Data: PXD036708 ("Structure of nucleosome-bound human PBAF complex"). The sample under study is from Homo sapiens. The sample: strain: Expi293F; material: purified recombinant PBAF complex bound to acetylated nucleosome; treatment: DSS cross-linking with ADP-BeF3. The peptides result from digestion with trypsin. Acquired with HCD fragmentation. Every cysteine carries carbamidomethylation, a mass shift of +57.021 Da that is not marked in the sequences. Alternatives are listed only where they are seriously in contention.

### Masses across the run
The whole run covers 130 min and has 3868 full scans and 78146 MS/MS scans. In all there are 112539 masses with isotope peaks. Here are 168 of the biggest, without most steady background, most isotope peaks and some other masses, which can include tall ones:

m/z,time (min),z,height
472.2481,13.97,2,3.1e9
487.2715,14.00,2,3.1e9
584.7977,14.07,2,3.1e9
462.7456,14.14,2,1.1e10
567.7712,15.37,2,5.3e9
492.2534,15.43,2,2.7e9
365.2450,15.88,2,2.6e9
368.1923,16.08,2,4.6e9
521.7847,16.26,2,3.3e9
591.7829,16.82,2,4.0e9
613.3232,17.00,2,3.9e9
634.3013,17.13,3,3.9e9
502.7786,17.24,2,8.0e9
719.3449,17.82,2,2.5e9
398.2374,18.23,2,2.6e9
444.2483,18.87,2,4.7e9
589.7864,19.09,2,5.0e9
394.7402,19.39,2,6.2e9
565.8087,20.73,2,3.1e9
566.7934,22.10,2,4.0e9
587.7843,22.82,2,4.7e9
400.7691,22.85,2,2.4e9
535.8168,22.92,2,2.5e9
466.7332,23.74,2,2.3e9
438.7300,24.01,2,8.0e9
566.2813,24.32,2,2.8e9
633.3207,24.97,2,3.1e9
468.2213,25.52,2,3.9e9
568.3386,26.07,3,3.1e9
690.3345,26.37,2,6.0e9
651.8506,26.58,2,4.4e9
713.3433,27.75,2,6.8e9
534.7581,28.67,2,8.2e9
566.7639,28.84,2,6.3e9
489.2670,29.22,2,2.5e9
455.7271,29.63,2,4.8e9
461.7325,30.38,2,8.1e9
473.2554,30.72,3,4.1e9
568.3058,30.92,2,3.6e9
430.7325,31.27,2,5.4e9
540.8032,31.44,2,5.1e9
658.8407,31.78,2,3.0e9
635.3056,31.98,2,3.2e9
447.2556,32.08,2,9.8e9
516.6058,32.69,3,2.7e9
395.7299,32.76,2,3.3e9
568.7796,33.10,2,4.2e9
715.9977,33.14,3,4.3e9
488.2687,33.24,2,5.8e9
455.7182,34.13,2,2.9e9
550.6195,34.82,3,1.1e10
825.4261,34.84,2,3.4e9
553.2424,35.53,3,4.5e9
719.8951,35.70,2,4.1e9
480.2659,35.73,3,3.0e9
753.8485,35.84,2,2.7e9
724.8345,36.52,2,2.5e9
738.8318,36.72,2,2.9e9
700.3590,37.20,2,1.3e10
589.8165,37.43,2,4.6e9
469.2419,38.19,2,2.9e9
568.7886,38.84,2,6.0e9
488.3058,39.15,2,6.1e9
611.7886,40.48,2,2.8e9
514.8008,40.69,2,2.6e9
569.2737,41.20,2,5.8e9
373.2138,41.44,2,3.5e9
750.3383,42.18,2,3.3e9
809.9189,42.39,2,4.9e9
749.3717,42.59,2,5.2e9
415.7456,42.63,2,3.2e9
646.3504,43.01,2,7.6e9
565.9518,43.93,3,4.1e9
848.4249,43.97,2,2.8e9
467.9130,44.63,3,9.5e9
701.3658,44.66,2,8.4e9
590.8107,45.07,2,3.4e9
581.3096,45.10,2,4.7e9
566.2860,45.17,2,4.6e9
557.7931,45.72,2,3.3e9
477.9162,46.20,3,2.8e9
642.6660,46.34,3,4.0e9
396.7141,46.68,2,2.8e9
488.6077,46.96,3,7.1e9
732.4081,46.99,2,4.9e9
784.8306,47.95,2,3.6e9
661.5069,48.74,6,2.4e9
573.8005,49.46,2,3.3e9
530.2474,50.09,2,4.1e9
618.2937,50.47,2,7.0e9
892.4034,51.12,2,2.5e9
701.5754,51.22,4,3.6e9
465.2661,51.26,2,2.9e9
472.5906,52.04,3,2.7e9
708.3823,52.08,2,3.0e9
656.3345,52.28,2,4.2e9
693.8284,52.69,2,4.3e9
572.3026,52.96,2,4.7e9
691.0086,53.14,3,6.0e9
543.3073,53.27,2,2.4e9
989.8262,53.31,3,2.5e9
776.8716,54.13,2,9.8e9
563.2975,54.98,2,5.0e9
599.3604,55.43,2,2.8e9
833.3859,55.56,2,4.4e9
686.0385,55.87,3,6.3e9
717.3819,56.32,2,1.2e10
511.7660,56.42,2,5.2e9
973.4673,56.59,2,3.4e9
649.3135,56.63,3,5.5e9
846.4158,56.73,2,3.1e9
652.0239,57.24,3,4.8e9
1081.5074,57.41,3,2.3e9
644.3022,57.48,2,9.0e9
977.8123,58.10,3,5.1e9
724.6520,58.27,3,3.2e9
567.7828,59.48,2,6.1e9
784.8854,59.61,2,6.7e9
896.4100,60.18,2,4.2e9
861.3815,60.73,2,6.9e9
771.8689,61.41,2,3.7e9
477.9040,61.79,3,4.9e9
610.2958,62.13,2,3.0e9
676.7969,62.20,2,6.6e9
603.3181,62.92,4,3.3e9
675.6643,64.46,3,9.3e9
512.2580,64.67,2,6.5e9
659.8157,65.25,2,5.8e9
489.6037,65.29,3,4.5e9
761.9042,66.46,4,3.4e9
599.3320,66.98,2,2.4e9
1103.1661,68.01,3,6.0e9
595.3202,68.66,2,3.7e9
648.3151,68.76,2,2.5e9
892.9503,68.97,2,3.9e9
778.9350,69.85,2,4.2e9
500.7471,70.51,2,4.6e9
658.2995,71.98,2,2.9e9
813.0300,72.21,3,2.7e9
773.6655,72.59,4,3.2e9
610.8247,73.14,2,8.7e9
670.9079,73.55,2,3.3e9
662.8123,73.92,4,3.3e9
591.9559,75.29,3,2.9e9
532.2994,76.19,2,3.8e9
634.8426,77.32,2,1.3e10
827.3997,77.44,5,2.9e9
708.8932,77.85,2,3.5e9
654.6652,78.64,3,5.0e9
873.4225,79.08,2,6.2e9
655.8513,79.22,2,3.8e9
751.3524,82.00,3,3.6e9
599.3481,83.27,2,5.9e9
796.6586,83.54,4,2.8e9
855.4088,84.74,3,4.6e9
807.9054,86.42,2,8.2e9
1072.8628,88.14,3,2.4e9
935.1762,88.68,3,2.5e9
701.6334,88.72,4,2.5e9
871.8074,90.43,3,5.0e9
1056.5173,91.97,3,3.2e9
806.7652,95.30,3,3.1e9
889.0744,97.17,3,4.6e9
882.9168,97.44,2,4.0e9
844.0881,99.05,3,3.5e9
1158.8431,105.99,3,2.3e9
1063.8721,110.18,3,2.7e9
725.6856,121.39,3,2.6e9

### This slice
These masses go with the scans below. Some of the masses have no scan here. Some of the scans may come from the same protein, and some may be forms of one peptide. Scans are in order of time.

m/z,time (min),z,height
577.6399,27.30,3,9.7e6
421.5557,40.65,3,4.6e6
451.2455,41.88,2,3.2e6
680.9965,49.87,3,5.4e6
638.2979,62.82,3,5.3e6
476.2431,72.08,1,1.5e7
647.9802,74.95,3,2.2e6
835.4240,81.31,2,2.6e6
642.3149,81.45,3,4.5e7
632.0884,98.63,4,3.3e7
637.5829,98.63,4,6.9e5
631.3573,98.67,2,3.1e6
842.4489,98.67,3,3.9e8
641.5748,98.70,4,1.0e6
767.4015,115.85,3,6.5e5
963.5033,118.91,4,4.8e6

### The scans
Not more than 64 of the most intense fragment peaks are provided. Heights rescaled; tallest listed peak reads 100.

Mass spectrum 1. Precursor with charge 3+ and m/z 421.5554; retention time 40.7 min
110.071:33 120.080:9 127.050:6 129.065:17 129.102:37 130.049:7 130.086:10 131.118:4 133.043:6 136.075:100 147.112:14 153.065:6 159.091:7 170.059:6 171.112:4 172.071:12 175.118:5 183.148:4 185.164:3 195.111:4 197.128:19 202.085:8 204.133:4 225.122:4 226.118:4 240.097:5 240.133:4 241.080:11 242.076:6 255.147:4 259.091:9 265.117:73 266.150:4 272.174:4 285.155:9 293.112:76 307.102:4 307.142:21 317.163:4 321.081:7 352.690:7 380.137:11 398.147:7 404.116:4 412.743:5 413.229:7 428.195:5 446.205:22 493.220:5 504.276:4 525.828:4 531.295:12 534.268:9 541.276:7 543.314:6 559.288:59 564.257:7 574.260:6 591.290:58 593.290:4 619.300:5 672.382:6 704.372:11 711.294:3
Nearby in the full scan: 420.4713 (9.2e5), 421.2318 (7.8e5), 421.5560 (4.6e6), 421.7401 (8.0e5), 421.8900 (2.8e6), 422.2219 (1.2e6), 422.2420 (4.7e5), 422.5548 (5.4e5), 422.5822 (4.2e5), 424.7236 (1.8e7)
Matched peaks:
y(1) 147.11
y(2) 307.14
y(4) 534.27
y(5) 591.29
y(6) 704.37
y(6)++ 352.69
b(5) 559.29
y(1)-H2O 129.10
y(1)-NH3 130.09
y(5)-NH3 574.26
b(2)-H2O 240.13
b(5)-H2O 541.28
b(8)-NH3++ 413.23
int(GLN) 285.16
imm. F 120.08
imm. C(cam) 133.04
Ranking:
- EKFGPIGLNCK | 99%
Protein: Probable ATP-dependent DNA helicase HFM1 (HFM1, A2PYH4)

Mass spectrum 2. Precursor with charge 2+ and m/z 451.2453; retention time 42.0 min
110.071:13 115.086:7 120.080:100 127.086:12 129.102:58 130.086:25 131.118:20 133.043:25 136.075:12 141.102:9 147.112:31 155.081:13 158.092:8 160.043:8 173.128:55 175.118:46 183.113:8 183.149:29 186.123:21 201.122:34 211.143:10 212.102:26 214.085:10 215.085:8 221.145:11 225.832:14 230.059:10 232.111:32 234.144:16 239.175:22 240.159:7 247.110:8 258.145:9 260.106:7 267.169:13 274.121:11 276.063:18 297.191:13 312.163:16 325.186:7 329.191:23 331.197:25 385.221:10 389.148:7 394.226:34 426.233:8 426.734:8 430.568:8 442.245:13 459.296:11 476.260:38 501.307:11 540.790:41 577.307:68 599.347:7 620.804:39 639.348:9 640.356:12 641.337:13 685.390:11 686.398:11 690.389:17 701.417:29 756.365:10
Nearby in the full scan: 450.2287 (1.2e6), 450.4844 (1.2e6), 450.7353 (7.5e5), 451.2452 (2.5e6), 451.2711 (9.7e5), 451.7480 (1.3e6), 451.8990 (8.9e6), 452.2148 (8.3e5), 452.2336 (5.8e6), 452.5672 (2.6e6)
Matched peaks:
y(1) 175.12
y(3) 329.19
y(4) 476.26
y(5) 577.31
y(6) 690.39
y(7)++ 394.23
b(3) 212.10
b(4) 325.19
b(5) 426.23
y(1)-NH3 158.09
y(3)-NH3 312.16
y(7)-H2O++ 385.22
a(4) 297.19
p-H2O++ 442.25
imm. F 120.08
Ranking:
- GGPLTFPGR | 99%
Protein: INO80 complex subunit E (INO80E, Q8NBZ0)

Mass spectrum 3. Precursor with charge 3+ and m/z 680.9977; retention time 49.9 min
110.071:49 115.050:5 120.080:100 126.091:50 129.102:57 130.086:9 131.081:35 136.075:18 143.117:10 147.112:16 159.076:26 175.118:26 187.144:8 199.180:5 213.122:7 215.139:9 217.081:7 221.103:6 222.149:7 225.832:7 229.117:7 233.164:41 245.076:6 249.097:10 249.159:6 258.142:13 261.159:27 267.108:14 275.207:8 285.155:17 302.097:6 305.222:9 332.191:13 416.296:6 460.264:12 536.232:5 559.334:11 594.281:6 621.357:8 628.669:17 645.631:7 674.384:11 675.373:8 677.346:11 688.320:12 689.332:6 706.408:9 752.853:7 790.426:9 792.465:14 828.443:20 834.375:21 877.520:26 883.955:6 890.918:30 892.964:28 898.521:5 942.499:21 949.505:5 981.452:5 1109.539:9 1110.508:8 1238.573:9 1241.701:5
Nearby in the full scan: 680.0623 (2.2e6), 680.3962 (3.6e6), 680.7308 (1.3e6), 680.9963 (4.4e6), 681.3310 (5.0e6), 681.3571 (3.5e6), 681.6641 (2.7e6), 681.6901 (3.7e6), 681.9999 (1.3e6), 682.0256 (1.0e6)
Matched peaks:
y(1) 147.11
y(3) 416.30
y(5) 674.38
y(7) 949.51
y(8) 1109.54
y(9) 1238.57
y(10)++ 688.32
y(11)++ 752.85
y(12)++ 834.38
y(13)++ 890.92
y(13)+++ 594.28
b(2) 261.16
y(1)-H2O 129.10
y(1)-NH3 130.09
a(2) 233.16
imm. H 110.07
imm. F 120.08
imm. Y 136.08
Ranking:
- FLIYEHECFQEELRK | 99%
Protein: INO80 complex subunit E (INO80E, Q8NBZ0)

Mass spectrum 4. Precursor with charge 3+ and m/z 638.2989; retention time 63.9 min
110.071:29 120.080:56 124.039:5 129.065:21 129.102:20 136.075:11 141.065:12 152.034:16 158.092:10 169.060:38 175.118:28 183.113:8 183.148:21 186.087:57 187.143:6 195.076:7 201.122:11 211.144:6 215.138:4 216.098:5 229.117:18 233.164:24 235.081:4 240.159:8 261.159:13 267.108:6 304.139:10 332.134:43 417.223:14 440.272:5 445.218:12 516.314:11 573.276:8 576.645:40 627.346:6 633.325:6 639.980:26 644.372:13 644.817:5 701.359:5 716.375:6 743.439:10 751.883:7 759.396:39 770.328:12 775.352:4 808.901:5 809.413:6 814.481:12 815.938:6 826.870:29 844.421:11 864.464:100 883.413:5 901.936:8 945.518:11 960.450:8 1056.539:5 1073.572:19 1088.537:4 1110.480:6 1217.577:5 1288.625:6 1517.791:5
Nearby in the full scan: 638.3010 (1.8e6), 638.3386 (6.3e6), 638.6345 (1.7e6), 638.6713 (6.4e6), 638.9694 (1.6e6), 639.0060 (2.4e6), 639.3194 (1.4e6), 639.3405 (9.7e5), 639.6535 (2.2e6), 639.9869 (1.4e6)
Compared with scan 3, the neutral mass is about 128.10 Da lighter. The peaks in common include scan 3's b(2). Shifted by that mass, divided by the ion's charge: that scan's y(9) to 1110.48 (y(8) here), y(12)++ to 770.33 (y(11)++ here), y(13)++ to 826.87 (y(12)++ here).
Matched peaks:
y(1) 175.12
y(8) 1110.48
y(11)++ 770.33
y(12)++ 826.87
y(13)++ 883.41
b(2) 261.16
y(1)-NH3 158.09
a(2) 233.16
imm. H 110.07
imm. F 120.08
imm. Y 136.08
Ranking:
- FLIYEHECFQEELR | 90%
Protein: INO80 complex subunit E (INO80E, Q8NBZ0)

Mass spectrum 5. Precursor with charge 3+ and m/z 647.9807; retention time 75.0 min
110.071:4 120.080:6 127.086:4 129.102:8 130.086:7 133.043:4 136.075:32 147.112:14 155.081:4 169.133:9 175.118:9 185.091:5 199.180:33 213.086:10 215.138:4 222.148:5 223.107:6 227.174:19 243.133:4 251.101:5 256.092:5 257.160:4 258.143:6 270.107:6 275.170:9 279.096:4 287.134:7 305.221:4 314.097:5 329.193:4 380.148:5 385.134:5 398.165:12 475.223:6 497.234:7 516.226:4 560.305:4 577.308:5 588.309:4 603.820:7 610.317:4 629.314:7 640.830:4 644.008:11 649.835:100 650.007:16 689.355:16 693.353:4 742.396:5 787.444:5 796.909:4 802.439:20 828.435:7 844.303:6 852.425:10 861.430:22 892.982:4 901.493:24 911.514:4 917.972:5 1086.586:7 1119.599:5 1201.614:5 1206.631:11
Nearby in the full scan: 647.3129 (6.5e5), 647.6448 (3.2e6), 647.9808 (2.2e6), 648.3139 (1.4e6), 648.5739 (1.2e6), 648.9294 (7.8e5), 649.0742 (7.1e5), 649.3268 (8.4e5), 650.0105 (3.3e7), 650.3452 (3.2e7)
Matched peaks:
y(1) 175.12
y(3) 329.19
y(5) 577.31
y(7) 787.44
y(9) 901.49
b(2)-CH4SO 155.08
imm. F 120.08
imm. C(cam) 133.04
Ranking:
- M[Oxidation]AVGPPDCPVGGPLTFPGR isolated at M+1 | 75%
- another sequence or form | 25%
Protein: INO80 complex subunit E (INO80E, Q8NBZ0), if the peptide is right

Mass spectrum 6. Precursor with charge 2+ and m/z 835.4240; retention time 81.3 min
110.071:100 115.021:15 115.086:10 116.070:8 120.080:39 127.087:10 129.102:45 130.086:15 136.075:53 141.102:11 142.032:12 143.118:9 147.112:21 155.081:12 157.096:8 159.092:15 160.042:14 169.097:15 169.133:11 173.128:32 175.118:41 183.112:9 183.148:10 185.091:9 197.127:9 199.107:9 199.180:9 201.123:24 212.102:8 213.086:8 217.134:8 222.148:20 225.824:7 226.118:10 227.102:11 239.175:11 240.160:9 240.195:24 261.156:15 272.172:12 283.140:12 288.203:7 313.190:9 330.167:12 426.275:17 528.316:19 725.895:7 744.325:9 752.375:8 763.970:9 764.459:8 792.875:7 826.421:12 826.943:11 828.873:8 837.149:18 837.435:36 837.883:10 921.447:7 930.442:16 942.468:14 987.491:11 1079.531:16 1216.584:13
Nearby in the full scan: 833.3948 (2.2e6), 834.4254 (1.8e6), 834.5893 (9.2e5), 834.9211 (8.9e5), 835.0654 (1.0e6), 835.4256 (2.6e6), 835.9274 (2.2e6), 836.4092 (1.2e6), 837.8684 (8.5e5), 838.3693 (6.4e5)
Matched peaks:
y(1) 175.12
y(2) 288.20
y(7) 942.47
y(8) 1079.53
p-H2O++ 826.42
imm. H 110.07
imm. F 120.08
imm. Y 136.08
imm. W 159.09
Ranking:
- KIWYHTFYNELR | 60%
- another sequence or form | 40%
Protein: Beta-actin-like protein 2 (ACTBL2, Q562R1), if the peptide is right

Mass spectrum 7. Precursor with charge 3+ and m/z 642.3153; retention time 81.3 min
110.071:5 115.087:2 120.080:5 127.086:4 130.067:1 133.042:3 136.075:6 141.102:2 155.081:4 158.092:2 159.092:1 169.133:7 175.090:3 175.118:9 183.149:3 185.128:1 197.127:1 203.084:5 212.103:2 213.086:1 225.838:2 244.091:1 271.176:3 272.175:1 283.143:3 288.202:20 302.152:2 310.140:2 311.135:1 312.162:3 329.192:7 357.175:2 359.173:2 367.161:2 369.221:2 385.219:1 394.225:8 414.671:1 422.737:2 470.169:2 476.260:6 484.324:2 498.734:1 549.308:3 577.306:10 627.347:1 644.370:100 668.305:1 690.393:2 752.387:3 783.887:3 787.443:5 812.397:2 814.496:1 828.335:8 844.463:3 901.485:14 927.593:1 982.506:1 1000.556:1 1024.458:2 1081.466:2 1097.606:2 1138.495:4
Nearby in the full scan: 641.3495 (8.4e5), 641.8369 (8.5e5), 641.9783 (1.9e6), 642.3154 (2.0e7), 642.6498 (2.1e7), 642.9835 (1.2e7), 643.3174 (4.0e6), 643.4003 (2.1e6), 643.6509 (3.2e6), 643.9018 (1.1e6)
Relative to scan 2, this peptide measures about 1023.45 Da heavier. Shared peaks include scan 2's y(1), y(3), y(4), y(5), y(6) and y(7)++.
Matched peaks:
y(1) 175.12
y(3) 329.19
y(4) 476.26
y(5) 577.31
y(6) 690.39
y(7) 787.44
y(7)++ 394.23
y(8) 844.46
y(8)++ 422.74
y(9) 901.49
y(10) 1000.56
y(11) 1097.61
y(11)++ 549.31
y(15)++ 783.89
y(16)++ 812.40
b(2) 203.08
b(3) 302.15
b(4) 359.17
b(7) 668.31
b(8) 828.34
b(10) 1024.46
b(12) 1138.50
y(1)-NH3 158.09
y(3)-NH3 312.16
y(7)-H2O++ 385.22
a(2) 175.09
int(GGP) 212.10
int(PPD) 310.14
int(GPPD) 367.16
int(PPDC) 470.17
imm. F 120.08
imm. C(cam) 133.04
Ranking:
- MAVGPPDCPVGGPLTFPGR | 99%
Protein: INO80 complex subunit E (INO80E, Q8NBZ0)

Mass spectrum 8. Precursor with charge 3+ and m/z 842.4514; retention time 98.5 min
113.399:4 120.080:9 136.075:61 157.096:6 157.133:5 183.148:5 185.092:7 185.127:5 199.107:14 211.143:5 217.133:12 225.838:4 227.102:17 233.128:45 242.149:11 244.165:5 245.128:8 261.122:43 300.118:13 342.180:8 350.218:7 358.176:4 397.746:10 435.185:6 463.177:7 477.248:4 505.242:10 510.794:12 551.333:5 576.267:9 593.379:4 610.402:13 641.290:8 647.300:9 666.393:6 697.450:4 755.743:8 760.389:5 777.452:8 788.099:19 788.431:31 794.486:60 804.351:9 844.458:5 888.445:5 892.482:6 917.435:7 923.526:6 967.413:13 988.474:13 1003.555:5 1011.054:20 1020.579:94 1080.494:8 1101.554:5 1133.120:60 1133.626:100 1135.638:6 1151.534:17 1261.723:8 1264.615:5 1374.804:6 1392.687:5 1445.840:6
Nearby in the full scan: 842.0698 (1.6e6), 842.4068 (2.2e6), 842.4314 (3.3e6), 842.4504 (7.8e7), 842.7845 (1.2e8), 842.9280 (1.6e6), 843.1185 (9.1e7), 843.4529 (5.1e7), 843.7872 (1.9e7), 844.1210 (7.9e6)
Matched peaks:
y(2) 244.17
y(5) 610.40
y(7) 794.49
y(7)++ 397.75
y(8) 923.53
y(9) 1020.58
y(9)++ 510.79
y(11) 1261.72
y(12) 1374.80
y(13) 1445.84
y(18)++ 1011.05
y(20)++ 1133.12
y(20)+++ 755.74
y(21)+++ 788.10
b(2) 261.12
b(3) 358.18
b(4) 505.24
b(7) 804.35
b(8) 967.41
b(9) 1080.49
b(10) 1151.53
b(11) 1264.62
b(12) 1392.69
y(5)-NH3 593.38
y(7)-NH3 777.45
y(9)-NH3 1003.56
a(2) 233.13
a(4) 477.25
int(PS-CO) 157.10
int(LA-CO) 157.13
int(LP-CO) 183.15
int(PS) 185.09
int(LA) 185.13
int(PE-CO) 199.11
int(LP) 211.14
int(PF-CO) 217.13
int(PE) 227.10
int(LQ) 242.15
int(PF) 245.13
int(PSD) 300.12
int(PPF) 342.18
int(PSDY) 463.18
int(PSDYL) 576.27
int(PPFPSD) 641.29
int(PSDYLA) 647.30
imm. F 120.08
imm. Y 136.08
y(21)+++ 13C 788.43
y(20)++ 13C 1133.63
Ranking:
- YPPFPSDYLALQLPEPSPLRPK | 95%
Protein: INO80 complex subunit E (INO80E, Q8NBZ0)

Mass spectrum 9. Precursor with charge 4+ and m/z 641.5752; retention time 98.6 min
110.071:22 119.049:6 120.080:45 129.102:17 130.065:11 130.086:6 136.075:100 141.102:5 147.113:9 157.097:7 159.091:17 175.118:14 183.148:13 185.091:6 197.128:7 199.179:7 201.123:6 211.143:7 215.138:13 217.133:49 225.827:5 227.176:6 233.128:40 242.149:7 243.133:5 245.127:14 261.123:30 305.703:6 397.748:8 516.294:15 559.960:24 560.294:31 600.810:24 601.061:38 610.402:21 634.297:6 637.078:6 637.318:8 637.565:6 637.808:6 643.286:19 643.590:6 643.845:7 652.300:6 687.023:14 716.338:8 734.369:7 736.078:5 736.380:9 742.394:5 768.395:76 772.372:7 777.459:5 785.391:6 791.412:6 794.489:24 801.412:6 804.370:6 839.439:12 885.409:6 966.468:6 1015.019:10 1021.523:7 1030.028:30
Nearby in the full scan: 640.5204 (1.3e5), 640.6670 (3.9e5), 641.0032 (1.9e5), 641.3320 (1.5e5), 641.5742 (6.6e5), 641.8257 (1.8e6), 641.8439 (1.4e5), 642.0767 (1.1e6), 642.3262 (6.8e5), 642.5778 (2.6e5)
Matched peaks: none
Ranking: no peptide assigned

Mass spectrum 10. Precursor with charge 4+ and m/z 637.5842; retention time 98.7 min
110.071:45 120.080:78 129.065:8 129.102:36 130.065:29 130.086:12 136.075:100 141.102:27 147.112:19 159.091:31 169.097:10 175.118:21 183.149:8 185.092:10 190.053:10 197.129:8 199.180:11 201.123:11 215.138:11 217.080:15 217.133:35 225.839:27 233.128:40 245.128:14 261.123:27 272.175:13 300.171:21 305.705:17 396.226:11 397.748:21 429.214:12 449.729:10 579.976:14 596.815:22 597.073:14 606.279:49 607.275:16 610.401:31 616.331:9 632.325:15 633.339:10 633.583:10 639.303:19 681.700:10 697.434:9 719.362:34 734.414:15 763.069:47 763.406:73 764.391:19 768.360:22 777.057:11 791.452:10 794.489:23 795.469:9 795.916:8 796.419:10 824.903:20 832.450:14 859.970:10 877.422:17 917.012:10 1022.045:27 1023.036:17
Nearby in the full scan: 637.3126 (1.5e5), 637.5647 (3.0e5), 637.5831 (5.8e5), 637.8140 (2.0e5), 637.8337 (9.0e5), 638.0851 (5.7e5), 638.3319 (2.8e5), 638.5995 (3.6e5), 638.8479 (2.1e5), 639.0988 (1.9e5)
Matched peaks:
y(1) 147.11
y(5) 610.40
y(5)++ 305.71
y(6) 697.43
y(7) 794.49
y(7)++ 397.75
y(13)++ 734.41
y(18)++ 1022.05
y(18)+++ 681.70
y(20)+++ 763.07
y(21)++++ 596.82
b(2) 261.12
y(1)-H2O 129.10
y(1)-NH3 130.09
a(2) 233.13
int(PFPS) 429.21
imm. F 120.08
imm. Y 136.08
y(20)+++ 13C 763.41
Ranking:
- YPPFPSDYLALQLPEPSPLRPK and a sodium ion in place of a proton (+21.982 Da), position not fixed by the fragments | 40%
- another sequence or form | 60%
Protein: INO80 complex subunit E (INO80E, Q8NBZ0), if the peptide is right

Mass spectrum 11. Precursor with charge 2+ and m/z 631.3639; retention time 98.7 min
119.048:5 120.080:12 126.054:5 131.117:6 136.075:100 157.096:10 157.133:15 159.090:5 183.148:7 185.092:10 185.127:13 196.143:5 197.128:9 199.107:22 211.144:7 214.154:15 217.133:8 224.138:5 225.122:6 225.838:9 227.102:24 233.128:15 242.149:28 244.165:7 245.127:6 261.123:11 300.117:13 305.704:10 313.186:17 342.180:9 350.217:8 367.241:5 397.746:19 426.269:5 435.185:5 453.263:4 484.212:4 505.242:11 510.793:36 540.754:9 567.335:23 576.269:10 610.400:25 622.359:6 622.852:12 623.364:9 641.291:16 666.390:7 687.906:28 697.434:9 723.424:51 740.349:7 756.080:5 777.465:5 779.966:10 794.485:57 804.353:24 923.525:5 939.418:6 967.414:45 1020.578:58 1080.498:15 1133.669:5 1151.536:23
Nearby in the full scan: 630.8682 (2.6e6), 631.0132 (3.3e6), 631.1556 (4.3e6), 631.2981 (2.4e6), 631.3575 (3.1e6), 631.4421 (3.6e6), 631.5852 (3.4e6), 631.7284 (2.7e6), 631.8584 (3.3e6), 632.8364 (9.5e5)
Against scan 8, this peptide measures about 1263.62 Da lighter. The two peak together, so the shorter may have broken off the longer in the ion source. Shared peaks include that scan's y(2), y(5), y(7), y(7)++, y(8), y(9) and y(9)++.
Matched peaks:
y(2) 244.17
y(5) 610.40
y(5)++ 305.70
y(6) 697.43
y(7) 794.49
y(7)++ 397.75
y(8) 923.53
y(9) 1020.58
y(9)++ 510.79
y(10) 1133.67
y(10)++ 567.34
b(2) 242.15
y(7)-NH3 777.47
y(8)-H2O++ 453.26
b(2)-H2O 224.14
b(2)-NH3 225.12
a(2) 214.15
p-H2O++ 622.36
p-NH3++ 622.85
int(PLR) 367.24
Ranking:
- QLPEPSPLRPK | 99%
Protein: INO80 complex subunit E (INO80E, Q8NBZ0)

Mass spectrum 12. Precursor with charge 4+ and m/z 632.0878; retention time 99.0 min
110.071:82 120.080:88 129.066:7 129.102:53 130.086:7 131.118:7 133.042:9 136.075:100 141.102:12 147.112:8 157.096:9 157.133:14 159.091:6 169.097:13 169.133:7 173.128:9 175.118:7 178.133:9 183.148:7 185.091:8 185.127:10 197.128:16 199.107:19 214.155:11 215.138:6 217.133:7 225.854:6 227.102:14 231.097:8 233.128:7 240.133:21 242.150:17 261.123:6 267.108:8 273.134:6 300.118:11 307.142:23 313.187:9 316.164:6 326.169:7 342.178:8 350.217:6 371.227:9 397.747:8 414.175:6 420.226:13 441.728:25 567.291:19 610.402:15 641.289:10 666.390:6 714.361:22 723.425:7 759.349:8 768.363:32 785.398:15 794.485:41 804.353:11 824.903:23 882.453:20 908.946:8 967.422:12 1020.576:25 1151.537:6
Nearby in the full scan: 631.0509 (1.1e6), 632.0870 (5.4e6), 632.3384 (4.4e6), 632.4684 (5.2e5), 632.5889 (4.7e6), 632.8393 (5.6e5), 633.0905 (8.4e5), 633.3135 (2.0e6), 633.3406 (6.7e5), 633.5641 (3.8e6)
Same neutral mass as scan 8, in a different charge state. Recurring here: scan 8's b(2), b(7), b(8), b(10), y(5), y(7), y(7)++ and y(9).
Matched peaks:
y(1) 147.11
y(5) 610.40
y(7) 794.49
y(7)++ 397.75
y(9) 1020.58
y(13)++ 723.43
b(2) 261.12
b(7) 804.35
b(8) 967.42
b(10) 1151.54
y(1)-H2O 129.10
y(1)-NH3 130.09
a(2) 233.13
int(PSD) 300.12
int(ALQ) 313.19
int(PPF) 342.18
int(PPFPSD) 641.29
imm. F 120.08
imm. Y 136.08
Ranking:
- YPPFPSDYLALQLPEPSPLRPK | 90%
Protein: INO80 complex subunit E (INO80E, Q8NBZ0)

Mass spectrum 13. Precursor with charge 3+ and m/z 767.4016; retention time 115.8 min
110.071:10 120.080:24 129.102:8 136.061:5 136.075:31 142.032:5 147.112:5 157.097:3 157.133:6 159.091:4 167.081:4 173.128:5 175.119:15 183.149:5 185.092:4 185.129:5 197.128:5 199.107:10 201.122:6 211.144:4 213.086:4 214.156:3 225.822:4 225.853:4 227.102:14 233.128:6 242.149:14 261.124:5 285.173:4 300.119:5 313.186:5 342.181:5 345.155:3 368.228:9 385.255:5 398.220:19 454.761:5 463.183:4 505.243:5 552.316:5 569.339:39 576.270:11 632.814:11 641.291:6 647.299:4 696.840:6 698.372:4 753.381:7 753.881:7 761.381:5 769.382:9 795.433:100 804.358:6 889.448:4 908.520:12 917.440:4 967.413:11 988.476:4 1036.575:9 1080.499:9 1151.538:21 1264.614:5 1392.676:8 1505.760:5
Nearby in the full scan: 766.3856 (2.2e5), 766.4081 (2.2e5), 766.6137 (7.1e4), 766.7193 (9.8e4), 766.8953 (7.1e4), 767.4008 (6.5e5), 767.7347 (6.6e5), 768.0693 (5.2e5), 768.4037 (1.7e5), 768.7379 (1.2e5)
Against scan 12, this peptide measures about 225.14 Da lighter. The peaks in common include scan 12's b(2), b(7), b(8) and b(10). Moved by the same mass, divided by the ion's charge: that scan's y(5) to 385.26 (y(3) here), y(7) to 569.34 (y(5) here), y(7)++ to 285.17 (y(5)++ here), y(9) to 795.43 (y(7) here).
Matched peaks:
y(1) 175.12
y(3) 385.26
y(5) 569.34
y(5)++ 285.17
y(7) 795.43
y(7)++ 398.22
y(8) 908.52
y(8)++ 454.76
y(9) 1036.58
b(2) 261.12
b(4) 505.24
b(7) 804.36
b(8) 967.41
b(9) 1080.50
b(10) 1151.54
b(11) 1264.61
b(12) 1392.68
b(13) 1505.76
y(3)-NH3 368.23
y(5)-NH3 552.32
a(2) 233.13
int(PS-CO) 157.10
int(LA-CO) 157.13
int(PS-H2O) 167.08
int(LP-CO) 183.15
int(PS) 185.09
int(LA) 185.13
int(PE-CO) 199.11
int(LP) 211.14
int(LQ-CO) 214.16
int(PE) 227.10
int(LQ) 242.15
int(PSD) 300.12
int(ALQ) 313.19
int(PPF) 342.18
int(PSDY) 463.18
int(PPFPSD) 641.29
int(PSDYLA) 647.30
imm. F 120.08
imm. Y 136.08
Ranking:
- YPPFPSDYLALQLPEPSPLR | 98%
Protein: INO80 complex subunit E (INO80E, Q8NBZ0)

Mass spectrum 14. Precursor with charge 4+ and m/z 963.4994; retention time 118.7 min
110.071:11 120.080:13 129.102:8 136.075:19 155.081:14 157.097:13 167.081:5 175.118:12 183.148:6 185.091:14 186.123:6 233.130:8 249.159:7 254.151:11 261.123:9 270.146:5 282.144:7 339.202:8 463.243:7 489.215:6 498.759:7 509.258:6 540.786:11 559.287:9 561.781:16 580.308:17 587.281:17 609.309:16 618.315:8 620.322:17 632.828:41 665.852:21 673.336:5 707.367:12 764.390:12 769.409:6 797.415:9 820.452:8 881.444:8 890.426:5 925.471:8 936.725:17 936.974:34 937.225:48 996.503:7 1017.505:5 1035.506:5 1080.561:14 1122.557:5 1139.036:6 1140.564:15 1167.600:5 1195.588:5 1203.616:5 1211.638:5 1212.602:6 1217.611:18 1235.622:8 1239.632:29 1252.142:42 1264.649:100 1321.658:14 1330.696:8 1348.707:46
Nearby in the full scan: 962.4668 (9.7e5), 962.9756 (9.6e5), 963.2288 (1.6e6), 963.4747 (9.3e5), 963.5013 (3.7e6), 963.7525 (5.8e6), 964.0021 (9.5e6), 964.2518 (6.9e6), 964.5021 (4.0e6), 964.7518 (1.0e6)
Matched peaks:
y(1) 175.12
y(7) 707.37
y(8) 820.45
y(10) 1080.56
y(10)++ 540.79
y(11) 1167.60
y(12) 1264.65
y(12)++ 632.83
y(24)++ 1203.62
y(25)++ 1252.14
b(2) 185.09
b(3) 282.14
b(7) 580.31
b(9) 764.39
b(12) 1035.51
b(14) 1235.62
b(15) 1348.71
b(2)-H2O 167.08
b(12)-H2O 1017.51
b(14)-H2O 1217.61
b(15)-H2O 1330.70
a(2) 157.10
a(3) 254.15
int(PY) 261.12
int(PLQ) 339.20
int(PPSTGF) 587.28
imm. F 120.08
imm. Y 136.08
Ranking:
- SPPLGGAPSPSSLSLPPSTGFPLQASGVPSPYLSSLASSR | 90%
Protein: INO80 complex subunit E (INO80E, Q8NBZ0)

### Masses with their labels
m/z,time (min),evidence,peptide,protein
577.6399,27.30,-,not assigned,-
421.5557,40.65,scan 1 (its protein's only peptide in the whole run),EKFGPIGLNCK,HFM1 (rests on one peptide)
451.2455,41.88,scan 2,GGPLTFPGR,INO80E
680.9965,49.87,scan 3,FLIYEHECFQEELRK,INO80E
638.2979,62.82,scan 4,FLIYEHECFQEELR,INO80E
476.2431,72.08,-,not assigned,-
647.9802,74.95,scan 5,M[Oxidation]AVGPPDCPVGGPLTFPGR isolated at M+1 (uncertain),"INO80E, if the peptide is right"
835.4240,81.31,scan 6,KIWYHTFYNELR (uncertain),"ACTBL2, if the peptide is right"
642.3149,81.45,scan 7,MAVGPPDCPVGGPLTFPGR,INO80E
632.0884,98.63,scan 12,YPPFPSDYLALQLPEPSPLRPK,INO80E
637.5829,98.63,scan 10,YPPFPSDYLALQLPEPSPLRPK with a sodium ion in place of a proton (+21.982 Da); the site is not settled (only a guess),"INO80E, if the peptide is right"
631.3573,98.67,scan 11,QLPEPSPLRPK,INO80E
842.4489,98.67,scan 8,YPPFPSDYLALQLPEPSPLRPK,INO80E
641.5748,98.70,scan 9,not assigned,-
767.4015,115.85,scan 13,YPPFPSDYLALQLPEPSPLR,INO80E
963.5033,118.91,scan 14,SPPLGGAPSPSSLSLPPSTGFPLQASGVPSPYLSSLASSR,INO80E

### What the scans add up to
- Scans 2, 3, 4, 7, 8, 11, 12, 13 and 14: 8 peptides of INO80 complex subunit E (INO80E, Q8NBZ0). These scans cover residues 24-38, 98-159 and 172-190 of its 244 residues. Scans 5 and 10 may belong here too.